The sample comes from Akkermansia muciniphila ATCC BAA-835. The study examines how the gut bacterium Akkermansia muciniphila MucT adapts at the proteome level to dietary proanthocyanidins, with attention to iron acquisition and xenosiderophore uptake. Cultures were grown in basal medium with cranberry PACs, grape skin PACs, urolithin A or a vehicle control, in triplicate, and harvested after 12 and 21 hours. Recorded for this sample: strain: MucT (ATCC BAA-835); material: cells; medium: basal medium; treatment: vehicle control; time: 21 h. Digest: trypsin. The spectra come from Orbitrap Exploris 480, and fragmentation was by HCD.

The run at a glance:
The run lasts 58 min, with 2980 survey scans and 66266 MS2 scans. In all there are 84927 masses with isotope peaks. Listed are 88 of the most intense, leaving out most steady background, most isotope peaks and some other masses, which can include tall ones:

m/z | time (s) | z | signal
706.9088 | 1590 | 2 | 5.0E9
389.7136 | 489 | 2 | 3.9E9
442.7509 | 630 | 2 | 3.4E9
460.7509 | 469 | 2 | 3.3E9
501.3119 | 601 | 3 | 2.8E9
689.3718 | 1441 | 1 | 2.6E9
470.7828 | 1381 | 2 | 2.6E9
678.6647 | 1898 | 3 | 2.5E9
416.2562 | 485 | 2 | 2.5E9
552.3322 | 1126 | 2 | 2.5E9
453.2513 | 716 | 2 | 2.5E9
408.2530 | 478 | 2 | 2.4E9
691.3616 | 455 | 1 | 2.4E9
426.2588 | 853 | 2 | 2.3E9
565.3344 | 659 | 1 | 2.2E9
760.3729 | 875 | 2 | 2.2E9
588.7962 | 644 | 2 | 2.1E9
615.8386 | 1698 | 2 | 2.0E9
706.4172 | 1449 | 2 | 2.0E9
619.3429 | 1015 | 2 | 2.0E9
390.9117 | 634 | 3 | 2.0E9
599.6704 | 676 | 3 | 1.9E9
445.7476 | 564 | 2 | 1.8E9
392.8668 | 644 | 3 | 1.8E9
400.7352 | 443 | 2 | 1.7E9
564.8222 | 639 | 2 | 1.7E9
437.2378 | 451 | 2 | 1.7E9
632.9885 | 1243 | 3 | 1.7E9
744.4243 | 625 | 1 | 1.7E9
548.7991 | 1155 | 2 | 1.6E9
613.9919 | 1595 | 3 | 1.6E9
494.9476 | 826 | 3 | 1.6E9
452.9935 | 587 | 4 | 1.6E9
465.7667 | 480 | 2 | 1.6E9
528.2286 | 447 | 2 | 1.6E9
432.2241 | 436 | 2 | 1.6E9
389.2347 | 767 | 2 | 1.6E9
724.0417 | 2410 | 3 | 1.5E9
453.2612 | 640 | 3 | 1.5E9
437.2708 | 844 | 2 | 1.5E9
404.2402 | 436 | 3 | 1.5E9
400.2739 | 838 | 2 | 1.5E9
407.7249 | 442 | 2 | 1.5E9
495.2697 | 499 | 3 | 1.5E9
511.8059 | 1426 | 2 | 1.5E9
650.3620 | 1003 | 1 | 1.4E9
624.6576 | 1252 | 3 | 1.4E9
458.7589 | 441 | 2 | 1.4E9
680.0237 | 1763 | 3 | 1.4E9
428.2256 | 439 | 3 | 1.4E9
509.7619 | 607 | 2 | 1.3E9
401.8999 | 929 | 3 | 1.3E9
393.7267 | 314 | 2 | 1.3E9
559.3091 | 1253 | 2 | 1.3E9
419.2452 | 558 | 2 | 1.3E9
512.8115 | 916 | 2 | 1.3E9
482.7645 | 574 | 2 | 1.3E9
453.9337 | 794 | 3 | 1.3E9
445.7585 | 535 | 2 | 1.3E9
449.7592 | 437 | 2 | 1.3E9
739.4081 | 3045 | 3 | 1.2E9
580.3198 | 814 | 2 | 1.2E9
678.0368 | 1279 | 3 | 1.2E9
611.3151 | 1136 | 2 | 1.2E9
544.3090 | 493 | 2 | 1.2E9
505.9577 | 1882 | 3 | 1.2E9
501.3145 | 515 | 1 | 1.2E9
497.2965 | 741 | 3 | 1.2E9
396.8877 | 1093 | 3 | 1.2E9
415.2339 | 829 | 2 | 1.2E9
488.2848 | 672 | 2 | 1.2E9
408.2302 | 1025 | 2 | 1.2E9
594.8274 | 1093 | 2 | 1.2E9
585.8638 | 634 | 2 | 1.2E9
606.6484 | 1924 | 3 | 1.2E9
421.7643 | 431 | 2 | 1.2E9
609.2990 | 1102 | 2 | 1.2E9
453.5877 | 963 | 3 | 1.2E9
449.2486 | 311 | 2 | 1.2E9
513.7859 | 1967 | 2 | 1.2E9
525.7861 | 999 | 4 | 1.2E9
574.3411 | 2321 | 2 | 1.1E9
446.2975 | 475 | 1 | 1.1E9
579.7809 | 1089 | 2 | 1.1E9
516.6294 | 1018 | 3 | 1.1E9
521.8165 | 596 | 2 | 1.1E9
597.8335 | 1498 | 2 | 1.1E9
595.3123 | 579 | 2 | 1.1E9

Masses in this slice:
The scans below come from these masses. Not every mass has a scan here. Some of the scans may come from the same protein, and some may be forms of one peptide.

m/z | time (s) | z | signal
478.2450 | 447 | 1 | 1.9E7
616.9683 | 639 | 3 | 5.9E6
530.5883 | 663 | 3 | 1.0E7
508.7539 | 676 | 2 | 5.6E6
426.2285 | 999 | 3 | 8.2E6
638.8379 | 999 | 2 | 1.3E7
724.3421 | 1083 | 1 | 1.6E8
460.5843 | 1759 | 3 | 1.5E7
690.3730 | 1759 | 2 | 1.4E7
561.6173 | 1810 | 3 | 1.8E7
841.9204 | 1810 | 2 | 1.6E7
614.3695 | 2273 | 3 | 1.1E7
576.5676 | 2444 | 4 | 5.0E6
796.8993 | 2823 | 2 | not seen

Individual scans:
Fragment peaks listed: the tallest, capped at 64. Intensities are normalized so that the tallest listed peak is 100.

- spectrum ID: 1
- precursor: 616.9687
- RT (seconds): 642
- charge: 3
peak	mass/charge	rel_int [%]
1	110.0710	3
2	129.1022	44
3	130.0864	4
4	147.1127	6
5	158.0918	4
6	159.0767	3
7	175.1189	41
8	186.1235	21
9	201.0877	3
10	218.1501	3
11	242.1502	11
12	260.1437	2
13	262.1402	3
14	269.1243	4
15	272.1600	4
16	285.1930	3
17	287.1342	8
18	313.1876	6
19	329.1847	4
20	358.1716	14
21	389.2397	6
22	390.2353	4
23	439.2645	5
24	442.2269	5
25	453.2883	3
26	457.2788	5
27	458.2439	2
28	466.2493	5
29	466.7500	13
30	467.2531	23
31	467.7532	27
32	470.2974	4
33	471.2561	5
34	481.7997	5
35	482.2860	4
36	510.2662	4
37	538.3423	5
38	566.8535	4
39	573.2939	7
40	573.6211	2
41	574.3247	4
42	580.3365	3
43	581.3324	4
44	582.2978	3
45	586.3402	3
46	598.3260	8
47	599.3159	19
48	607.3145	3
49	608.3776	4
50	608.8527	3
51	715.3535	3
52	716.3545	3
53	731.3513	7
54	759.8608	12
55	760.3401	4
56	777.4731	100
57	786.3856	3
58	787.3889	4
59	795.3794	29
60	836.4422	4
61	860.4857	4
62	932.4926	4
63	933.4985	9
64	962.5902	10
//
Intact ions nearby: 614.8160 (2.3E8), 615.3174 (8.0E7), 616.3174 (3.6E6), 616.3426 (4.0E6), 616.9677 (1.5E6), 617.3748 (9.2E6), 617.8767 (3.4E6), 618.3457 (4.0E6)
Fragment annotation: y1-17 158.0918, y1 175.1189, b2 260.1437, b7^2+ 358.1716, y9^2+ 466.7500, y10^2+ 510.2662, b7 715.3535, y14^2+ 731.3513, y15^2+ 759.8608, y16^2+ 795.3794, y9 932.4926
Candidate: MKAGPTEDSIARGDASSR - 90%
Protein: Peptidase C39-like domain-containing protein (Amuc_0690, B2UPZ2)
Looks chimeric with: TGLGKPVVHAVR/2 at m/z 617.38, with b2 159.0767, b3 272.1600, b4 329.1847, b5 457.2788, y4 482.2860, y7 777.4731, y9 962.5902

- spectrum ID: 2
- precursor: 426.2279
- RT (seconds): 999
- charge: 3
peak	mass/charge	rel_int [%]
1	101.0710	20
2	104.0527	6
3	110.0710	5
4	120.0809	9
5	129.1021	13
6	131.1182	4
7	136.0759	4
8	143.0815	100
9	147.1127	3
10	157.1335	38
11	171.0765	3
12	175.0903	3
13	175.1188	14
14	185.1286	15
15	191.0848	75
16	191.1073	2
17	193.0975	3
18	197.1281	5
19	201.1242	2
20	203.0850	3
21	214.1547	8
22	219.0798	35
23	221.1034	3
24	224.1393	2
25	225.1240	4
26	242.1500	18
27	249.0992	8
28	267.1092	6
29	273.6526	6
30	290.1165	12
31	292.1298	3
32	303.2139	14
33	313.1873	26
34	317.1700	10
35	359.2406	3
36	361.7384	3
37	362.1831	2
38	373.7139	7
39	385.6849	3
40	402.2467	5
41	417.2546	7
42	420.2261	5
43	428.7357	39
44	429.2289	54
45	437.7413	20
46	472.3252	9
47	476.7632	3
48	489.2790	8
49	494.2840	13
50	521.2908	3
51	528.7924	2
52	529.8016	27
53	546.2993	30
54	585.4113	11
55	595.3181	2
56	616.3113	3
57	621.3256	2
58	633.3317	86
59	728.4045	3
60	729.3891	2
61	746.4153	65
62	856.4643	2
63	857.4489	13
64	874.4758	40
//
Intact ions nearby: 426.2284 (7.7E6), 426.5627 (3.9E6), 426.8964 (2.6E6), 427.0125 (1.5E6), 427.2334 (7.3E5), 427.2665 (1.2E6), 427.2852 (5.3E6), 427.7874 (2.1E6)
Fragment annotation: immonium Q 101.0710, immonium M 104.0527, internal-AI-28 157.1335, internal-MA-28 175.0903, y1 175.1188, internal-AI 185.1286, a2 191.0848, internal-LS 201.1242, internal-MA 203.0850, internal-IQ-28 214.1547, b2 219.0798, internal-IQ 242.1500, y5^2+ 273.6526, b3 290.1165, y2 303.2139, internal-AIQ 313.1873, y6^2+ 317.1700, y7^2+ 373.7139, precursor-18^3+ 420.2261, y8-18^2+ 428.7357, y8-17^2+ 429.2289, y8^2+ 437.7413, y4 489.2790, y9^2+ 494.2840, y10-17^2+ 521.2908, y10^2+ 529.8016, y5 546.2993, y11^2+ 595.3181, y6-17 616.3113, y6 633.3317, y7-18 728.4045, y7-17 729.3891, y7 746.4153, y8-18 856.4643, y8-17 857.4489, y8 874.4758
Candidate: SMAIQLSGGEKR - 99%
Protein: ABC transporter related (Amuc_0679, B2UPY1)

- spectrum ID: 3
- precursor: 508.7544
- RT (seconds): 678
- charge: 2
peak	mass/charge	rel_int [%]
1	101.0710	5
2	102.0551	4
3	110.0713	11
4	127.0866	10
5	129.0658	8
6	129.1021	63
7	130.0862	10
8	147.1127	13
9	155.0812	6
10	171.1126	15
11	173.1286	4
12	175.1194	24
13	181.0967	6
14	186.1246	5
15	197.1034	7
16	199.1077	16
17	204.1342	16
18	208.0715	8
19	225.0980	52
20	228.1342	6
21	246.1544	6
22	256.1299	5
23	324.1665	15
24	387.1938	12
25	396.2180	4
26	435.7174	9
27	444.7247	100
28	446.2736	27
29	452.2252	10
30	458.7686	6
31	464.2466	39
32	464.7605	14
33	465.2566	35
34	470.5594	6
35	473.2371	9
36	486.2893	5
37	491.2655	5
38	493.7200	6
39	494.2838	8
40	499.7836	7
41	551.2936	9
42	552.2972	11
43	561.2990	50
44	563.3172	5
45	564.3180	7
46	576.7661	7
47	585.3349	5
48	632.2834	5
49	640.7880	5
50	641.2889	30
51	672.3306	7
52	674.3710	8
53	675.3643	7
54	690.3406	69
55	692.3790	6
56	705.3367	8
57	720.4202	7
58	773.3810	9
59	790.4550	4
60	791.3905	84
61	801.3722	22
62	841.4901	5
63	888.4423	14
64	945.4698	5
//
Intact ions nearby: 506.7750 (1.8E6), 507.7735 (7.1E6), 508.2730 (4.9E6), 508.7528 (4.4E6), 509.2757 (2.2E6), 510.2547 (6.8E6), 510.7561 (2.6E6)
Fragment annotation: a2 101.0710, immonium E 102.0551, internal-GP-28 127.0866, b2 129.0658, internal-GP 155.0812, internal-PT-28 171.1126, y1 175.1194, internal-PT-18 181.0967, internal-PT 199.1077, y2 246.1544, internal-GPT 256.1299, y7-18^2+ 387.1938, y8-18^2+ 435.7174, y8^2+ 444.7247, y4 446.2736, y9^2+ 473.2371, y5 561.2990, y6-18 672.3306, y6 690.3406, y7-18 773.3810, y7 791.3905, y8 888.4423, y9 945.4698
Candidate: AGPTEDSIAR - 99%
Protein: Peptidase C39-like domain-containing protein (Amuc_0690, B2UPZ2)

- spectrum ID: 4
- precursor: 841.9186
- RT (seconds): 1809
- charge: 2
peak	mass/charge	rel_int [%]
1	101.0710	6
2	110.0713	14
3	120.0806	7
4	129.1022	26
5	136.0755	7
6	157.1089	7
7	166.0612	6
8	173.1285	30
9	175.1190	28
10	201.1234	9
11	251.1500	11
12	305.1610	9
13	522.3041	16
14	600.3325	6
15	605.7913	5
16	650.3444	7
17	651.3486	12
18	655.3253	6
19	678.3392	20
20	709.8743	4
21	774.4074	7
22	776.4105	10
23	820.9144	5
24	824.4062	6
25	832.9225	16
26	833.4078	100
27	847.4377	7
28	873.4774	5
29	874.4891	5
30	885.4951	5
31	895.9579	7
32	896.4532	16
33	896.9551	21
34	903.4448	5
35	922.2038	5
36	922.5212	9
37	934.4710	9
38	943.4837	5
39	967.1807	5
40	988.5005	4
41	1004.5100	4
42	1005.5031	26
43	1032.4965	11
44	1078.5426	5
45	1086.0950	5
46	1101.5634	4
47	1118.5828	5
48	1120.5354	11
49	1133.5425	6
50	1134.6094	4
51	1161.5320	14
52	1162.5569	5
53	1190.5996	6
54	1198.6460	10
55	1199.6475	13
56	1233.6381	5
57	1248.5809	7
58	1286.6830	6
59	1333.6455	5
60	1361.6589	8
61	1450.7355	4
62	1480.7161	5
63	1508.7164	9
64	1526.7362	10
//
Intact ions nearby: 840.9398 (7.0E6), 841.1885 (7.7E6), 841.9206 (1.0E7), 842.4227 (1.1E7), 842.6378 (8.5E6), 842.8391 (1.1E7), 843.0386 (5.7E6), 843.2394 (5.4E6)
Fragment annotation: immonium Q 101.0710, immonium F 120.0806, immonium Y 136.0755, y1-18 157.1089, internal-SI-28 173.1285, y1 175.1190, internal-SI 201.1234, y2-17 305.1610, y4 522.3041, a6 650.3444, y5 651.3486, b6 678.3392, precursor-18^2+ 832.9225, precursor-17^2+ 833.4078, b8 903.4448, y8 1005.5031, b9 1032.4965, y9-17 1101.5634, y9 1118.5828, a10 1133.5425, b10 1161.5320, b11 1248.5809, b12 1361.6589, b13 1508.7164, y13 1526.7362
Candidate: RGMGYLPQEESIFR - 99%
Protein: ABC transporter related (Amuc_0679, B2UPY1)

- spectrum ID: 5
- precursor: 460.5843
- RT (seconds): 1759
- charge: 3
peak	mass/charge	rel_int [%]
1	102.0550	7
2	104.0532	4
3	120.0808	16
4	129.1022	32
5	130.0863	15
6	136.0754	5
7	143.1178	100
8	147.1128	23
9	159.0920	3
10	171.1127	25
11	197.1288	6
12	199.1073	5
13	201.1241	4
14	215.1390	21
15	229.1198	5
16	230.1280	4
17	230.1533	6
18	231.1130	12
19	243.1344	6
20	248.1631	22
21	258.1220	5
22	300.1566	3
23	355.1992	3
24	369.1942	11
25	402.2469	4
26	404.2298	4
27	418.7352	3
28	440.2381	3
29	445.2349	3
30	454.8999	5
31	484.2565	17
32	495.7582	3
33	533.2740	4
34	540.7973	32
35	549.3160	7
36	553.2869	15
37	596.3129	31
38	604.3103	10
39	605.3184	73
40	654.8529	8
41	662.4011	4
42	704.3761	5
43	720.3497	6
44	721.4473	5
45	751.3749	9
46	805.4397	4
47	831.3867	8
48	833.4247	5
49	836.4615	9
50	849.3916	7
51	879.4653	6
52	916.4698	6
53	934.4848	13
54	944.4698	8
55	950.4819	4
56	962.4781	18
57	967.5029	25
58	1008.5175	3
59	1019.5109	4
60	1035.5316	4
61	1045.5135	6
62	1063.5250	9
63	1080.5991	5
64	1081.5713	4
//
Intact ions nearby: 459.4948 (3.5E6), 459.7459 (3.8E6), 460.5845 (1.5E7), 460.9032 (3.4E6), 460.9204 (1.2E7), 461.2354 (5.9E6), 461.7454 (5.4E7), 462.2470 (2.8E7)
Fragment annotation: immonium E 102.0550, immonium M 104.0532, immonium F 120.0808, y1-18 129.1022, y1-17 130.0863, a2 143.1178, y1 147.1128, b2 171.1127, internal-IT-18 197.1288, y4-17^2+ 201.1241, internal-IT 215.1390, internal-VE 229.1198, y2-18 230.1533, internal-EL 243.1344, y2 248.1631, b3 300.1566, y7^2+ 418.7352, y8^2+ 484.2565, y9^2+ 540.7973, y10-18^2+ 596.3129, y10^2+ 605.3184, y11^2+ 654.8529, y7 836.4615, a8 934.4848, b8-18 944.4698, y8-17 950.4819, b8 962.4781, y8 967.5029
Candidate: AVELMDRFGITK - 99%
Protein: ABC transporter related (Amuc_0679, B2UPY1)
Looks chimeric with: QFPEKFAEWAK/3 at m/z 460.90, with y3 404.2298, y4 533.2740, y5 604.3103, y6 751.3749, y8 1008.5175

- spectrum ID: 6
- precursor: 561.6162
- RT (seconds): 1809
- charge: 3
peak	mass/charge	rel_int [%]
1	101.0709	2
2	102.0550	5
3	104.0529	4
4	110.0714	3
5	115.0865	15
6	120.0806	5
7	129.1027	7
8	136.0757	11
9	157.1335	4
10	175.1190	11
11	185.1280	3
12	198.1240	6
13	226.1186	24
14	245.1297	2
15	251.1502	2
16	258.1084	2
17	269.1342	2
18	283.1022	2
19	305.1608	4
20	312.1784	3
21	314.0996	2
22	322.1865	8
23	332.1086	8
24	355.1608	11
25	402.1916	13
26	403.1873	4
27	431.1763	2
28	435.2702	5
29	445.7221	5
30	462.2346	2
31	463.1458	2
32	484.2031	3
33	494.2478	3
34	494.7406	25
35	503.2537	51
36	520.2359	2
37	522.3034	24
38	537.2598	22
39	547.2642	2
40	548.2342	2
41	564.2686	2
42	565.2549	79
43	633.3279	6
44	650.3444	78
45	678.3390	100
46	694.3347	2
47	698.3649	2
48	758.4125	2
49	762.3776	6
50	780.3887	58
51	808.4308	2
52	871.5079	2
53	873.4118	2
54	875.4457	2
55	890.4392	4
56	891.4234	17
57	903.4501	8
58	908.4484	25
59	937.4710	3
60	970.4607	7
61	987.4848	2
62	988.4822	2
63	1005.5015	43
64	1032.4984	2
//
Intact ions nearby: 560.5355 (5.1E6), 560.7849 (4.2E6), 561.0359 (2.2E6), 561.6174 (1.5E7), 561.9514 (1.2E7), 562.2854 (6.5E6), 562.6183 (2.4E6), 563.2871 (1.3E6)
Same neutral mass as scan 4, at another charge and at about the same time. Shared peaks include scan 4's b6, b8, b9, y1, y4 and y8.
Fragment annotation: immonium Q 101.0709, immonium E 102.0550, immonium M 104.0529, immonium F 120.0806, immonium Y 136.0757, y1 175.1190, internal-PQ-28 198.1240, internal-PQ 226.1186, internal-QE 258.1084, y2-17 305.1608, y2 322.1865, internal-PQE 355.1608, b4 402.1916, y3 435.2702, y7-18^2+ 445.7221, internal-PQEE 484.2031, y8-18^2+ 494.2478, y8-17^2+ 494.7406, y8^2+ 503.2537, y4 522.3034, a5 537.2598, b5-17 548.2342, b5 565.2549, a6 650.3444, b6 678.3390, y6-18 762.3776, y6 780.3887, y7-18 890.4392, y7-17 891.4234, b8 903.4501, y7 908.4484, y8-18 987.4848, y8-17 988.4822, y8 1005.5015, b9 1032.4984
Candidate: RGMGYLPQEESIFR - 99%
Protein: ABC transporter related (Amuc_0679, B2UPY1)

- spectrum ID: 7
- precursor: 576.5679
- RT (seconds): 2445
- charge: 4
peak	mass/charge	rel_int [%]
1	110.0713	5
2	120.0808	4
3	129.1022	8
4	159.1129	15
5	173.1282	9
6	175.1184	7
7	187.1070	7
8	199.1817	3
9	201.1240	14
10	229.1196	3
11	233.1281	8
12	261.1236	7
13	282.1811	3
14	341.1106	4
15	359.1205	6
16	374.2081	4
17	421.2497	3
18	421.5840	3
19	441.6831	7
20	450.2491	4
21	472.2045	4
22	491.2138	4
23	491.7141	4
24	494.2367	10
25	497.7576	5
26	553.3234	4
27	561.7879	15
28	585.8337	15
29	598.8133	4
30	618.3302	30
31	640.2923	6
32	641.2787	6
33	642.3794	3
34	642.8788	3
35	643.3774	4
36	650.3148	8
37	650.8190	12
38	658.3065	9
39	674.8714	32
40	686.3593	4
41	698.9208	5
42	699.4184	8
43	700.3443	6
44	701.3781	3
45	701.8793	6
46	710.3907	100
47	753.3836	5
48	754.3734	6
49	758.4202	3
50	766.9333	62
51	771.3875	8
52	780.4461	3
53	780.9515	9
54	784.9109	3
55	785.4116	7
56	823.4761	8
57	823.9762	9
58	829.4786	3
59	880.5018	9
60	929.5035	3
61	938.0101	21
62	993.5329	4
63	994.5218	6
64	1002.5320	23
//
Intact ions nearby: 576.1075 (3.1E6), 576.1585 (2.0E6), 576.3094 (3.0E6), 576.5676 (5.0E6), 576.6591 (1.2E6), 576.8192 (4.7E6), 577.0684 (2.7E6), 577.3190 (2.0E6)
Fragment annotation: internal-SV-28 159.1129, a2 173.1282, y1 175.1184, internal-SV 187.1070, b2 201.1240, internal-VE 229.1196, b3-18 282.1811, internal-EDN-18 341.1106, internal-EDN 359.1205, y11^3+ 450.2491, internal-EDNL 472.2045, y4 494.2367, y8^2+ 497.7576, y9^2+ 561.7879, y10^2+ 618.3302, b6-18 640.2923, b6-17 641.2787, b6 658.3065, y11^2+ 674.8714, y12-18^2+ 701.3781, y12-17^2+ 701.8793, y12^2+ 710.3907, b7-18 753.3836, y13-17^2+ 758.4202, y13^2+ 766.9333, b7 771.3875, y14^2+ 823.4761, y14^2+ isotope 823.9762, y15^2+ 880.5018, y16-17^2+ 929.5035, y16^2+ 938.0101, y17-18^2+ 993.5329, y17^2+ 1002.5320
Candidate: LSVEDNLLAILQTRKDMTSR - 99%
Protein: ABC transporter related (Amuc_0679, B2UPY1)

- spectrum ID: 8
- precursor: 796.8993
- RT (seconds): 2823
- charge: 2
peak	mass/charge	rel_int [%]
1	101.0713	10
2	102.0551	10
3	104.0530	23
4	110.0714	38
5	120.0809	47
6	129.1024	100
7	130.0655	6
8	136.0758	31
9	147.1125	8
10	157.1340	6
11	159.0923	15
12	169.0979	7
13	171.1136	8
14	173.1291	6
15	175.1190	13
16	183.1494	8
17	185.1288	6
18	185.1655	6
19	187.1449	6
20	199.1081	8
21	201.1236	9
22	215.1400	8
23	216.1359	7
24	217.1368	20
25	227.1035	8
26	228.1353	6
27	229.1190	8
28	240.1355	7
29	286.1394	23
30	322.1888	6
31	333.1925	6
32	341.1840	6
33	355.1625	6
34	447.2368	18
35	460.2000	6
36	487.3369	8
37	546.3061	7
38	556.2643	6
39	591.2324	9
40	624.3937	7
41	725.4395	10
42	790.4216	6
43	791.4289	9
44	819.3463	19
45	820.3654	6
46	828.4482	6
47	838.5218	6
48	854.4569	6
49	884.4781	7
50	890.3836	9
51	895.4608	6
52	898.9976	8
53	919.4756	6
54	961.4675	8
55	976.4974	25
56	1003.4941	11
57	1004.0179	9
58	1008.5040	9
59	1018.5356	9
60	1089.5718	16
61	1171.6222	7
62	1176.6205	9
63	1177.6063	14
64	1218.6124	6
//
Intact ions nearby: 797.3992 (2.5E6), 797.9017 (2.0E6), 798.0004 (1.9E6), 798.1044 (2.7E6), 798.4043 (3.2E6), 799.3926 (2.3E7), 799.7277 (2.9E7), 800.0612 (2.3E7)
Fragment annotation: immonium E 102.0551, immonium M 104.0530, y1-18 129.1024, y1 147.1125, immonium W 159.0923, b2 171.1136, b3 286.1394, y2 333.1925, y3 447.2368, y4 546.3061, y6 790.4216, y7 919.4756, y8 976.4974, y9 1089.5718, y10 1176.6205
Candidate: IGDMSLGEMLVNWK - 99%
Protein: Peptidase C39-like domain-containing protein (Amuc_0690, B2UPZ2)

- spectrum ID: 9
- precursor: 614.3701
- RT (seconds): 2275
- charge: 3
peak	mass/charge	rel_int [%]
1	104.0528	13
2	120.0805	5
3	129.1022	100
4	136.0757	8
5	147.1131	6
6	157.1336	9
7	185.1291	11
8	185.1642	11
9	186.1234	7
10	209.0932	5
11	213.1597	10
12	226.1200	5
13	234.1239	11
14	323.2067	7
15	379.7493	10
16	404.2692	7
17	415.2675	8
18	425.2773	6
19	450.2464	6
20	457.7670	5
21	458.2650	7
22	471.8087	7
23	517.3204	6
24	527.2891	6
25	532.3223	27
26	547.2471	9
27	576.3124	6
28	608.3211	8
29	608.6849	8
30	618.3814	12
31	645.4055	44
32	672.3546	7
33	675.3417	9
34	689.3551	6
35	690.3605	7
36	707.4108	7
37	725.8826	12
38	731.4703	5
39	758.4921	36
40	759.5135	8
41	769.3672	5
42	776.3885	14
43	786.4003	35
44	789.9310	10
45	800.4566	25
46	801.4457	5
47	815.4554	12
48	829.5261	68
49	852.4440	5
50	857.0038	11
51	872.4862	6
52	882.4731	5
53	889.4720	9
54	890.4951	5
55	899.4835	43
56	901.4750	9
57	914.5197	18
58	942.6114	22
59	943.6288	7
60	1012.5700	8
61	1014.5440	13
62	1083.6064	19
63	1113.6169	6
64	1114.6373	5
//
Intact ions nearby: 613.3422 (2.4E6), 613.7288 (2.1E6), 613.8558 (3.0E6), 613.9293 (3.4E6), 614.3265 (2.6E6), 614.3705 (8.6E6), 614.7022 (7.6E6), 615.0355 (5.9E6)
Fragment annotation: y1-18 129.1022, y1 147.1131, internal-LA-28 157.1336, internal-LA 185.1291, y5^2+ 323.2067, y6^2+ 379.7493, y7^2+ 415.2675, b8^2+ 450.2464, y8^2+ 471.8087, y4 532.3223, y5 645.4055, b6 672.3546, y12^2+ 707.4108, y6 758.4921, b7-17 769.3672, b7 786.4003, y14^2+ 800.4566, y7 829.5261, y15^2+ 857.0038, b8 899.4835, y8 942.6114, b9 1012.5700, b10 1083.6064
Candidate: KLSVEDNLLAILQTRK - 99%
Protein: ABC transporter related (Amuc_0679, B2UPY1)
Looks chimeric with: NFKAEVYVLTKEEGGR/3 at m/z 613.99, with y5 547.2471, y6 675.3417, y7 776.3885, y8 889.4720

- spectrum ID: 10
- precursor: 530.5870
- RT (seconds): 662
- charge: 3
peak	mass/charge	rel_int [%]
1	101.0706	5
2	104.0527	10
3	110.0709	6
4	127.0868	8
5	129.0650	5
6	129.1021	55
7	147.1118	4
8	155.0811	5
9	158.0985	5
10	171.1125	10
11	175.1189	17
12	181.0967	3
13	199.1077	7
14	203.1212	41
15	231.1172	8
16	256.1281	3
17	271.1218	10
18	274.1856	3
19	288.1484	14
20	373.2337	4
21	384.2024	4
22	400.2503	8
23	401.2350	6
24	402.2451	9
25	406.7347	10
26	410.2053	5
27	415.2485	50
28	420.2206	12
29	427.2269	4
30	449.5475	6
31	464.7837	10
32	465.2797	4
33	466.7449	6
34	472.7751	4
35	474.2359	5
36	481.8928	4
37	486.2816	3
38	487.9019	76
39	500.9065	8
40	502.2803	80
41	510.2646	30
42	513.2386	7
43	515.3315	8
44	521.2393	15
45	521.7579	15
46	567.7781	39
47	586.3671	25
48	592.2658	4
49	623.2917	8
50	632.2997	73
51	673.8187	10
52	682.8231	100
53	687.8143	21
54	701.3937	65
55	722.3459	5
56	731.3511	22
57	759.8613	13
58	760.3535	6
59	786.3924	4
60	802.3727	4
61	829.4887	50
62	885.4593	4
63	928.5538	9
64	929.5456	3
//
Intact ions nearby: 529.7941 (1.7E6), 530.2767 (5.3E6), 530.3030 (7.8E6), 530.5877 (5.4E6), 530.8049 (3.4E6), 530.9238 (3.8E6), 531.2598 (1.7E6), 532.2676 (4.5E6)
Compared with scan 1, the neutral mass is about 259.15 Da lighter. The peaks in common include scan 1's y1, y9^2+, y10^2+, y14^2+ and y15^2+.
Fragment annotation: a2 101.0706, b2 129.0650, y1 175.1189, internal-GPT 256.1281, y8^2+ 410.2053, y4 420.2206, y9^2+ 466.7449, y14^3+ 487.9019, y10^2+ 510.2646, y11^2+ 567.7781, y6 592.2658, y12-18^2+ 623.2917, y12^2+ 632.2997, y13-18^2+ 673.8187, y13^2+ 682.8231, y14-18^2+ 722.3459, y14^2+ 731.3511, y15^2+ 759.8613, y8-17 802.3727
Candidate: AGPTEDSIARGDASSR - 90%
Protein: Peptidase C39-like domain-containing protein (Amuc_0690, B2UPZ2)
Looks chimeric with: MVKDAIVQR/2 at m/z 530.30, with b2 231.1172, y3 402.2451, b4 474.2359, y4 515.3315, y5 586.3671, y6 701.3937, y7 829.4887, y8 928.5538

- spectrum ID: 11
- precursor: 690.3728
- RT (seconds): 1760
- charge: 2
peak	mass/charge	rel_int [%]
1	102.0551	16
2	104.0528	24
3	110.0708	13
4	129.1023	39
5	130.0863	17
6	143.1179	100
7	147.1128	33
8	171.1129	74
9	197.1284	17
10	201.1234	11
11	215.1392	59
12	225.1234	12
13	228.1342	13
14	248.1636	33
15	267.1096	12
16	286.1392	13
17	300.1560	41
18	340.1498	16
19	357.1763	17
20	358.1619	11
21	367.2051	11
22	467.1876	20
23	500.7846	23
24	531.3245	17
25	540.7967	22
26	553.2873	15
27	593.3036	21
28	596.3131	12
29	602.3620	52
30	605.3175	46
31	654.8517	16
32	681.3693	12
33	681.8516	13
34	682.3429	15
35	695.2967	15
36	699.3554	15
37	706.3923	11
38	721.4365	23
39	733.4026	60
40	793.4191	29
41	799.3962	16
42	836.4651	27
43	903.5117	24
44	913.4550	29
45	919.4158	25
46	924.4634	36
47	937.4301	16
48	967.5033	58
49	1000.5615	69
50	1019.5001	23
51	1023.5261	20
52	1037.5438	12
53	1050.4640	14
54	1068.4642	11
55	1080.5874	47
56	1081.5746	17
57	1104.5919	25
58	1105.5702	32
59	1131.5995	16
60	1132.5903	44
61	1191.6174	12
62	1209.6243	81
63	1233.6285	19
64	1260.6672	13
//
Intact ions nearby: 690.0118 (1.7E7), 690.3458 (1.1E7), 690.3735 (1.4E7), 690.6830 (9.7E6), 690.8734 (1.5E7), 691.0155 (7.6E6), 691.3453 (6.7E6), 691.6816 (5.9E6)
The same neutral mass as scan 5, at another charge and at about the same time. Shared peaks include that scan's b3, y1, y2, y7, y8, y9^2+, y10^2+ and y11^2+.
Fragment annotation: immonium E 102.0551, immonium M 104.0528, y1-18 129.1023, y1-17 130.0863, a2 143.1179, y1 147.1128, b2 171.1129, internal-IT-18 197.1284, internal-IT 215.1392, y2 248.1636, b3 300.1560, y9^2+ 540.7967, y10-18^2+ 596.3131, y10^2+ 605.3175, y11^2+ 654.8517, precursor-18^2+ 681.3693, precursor-17^2+ 681.8516, y6 721.4365, y7 836.4651, y8 967.5033, b9 1019.5001, y9 1080.5874, a10 1104.5919, b10 1132.5903, y10-18 1191.6174, y10 1209.6243, b11 1233.6285
Candidate: AVELMDRFGITK - 99%
Protein: ABC transporter related (Amuc_0679, B2UPY1)
Looks chimeric with: ELDIAEHEMPGLMAVREK/3 at m/z 690.01, with b3 358.1619, y4 531.3245, y5 602.3620, y6 733.4026, y8 903.5117, b8 937.4301, y9 1000.5615, b9 1068.4642, y10 1131.5995

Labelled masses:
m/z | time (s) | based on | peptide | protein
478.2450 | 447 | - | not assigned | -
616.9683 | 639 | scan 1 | MKAGPTEDSIARGDASSR | Peptidase C39-like domain-containing protein (B2UPZ2)
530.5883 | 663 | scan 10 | AGPTEDSIARGDASSR | Peptidase C39-like domain-containing protein (B2UPZ2)
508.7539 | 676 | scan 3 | AGPTEDSIAR | Peptidase C39-like domain-containing protein (B2UPZ2)
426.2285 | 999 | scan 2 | SMAIQLSGGEKR | ABC transporter related (B2UPY1)
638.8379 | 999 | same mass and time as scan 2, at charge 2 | SMAIQLSGGEKR | ABC transporter related (B2UPY1)
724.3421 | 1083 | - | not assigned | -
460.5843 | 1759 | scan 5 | AVELMDRFGITK | ABC transporter related (B2UPY1)
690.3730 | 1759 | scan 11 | AVELMDRFGITK | ABC transporter related (B2UPY1)
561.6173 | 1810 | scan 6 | RGMGYLPQEESIFR | ABC transporter related (B2UPY1)
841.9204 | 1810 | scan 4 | RGMGYLPQEESIFR | ABC transporter related (B2UPY1)
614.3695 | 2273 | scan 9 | KLSVEDNLLAILQTRK | ABC transporter related (B2UPY1)
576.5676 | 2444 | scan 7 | LSVEDNLLAILQTRKDMTSR | ABC transporter related (B2UPY1)
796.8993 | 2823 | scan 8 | IGDMSLGEMLVNWK | Peptidase C39-like domain-containing protein (B2UPZ2)

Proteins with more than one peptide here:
- Scans 1, 3, 8 and 10: 4 peptides of Peptidase C39-like domain-containing protein (Amuc_0690, B2UPZ2). These scans cover residues 72-85 and 175-192 of its 426 residues.
- Scans 2, 4, 5, 6, 7, 9 and 11: 5 peptides of ABC transporter related (Amuc_0679, B2UPY1). These scans cover residues 84-118, 124-135 and 139-150 of its 248 residues.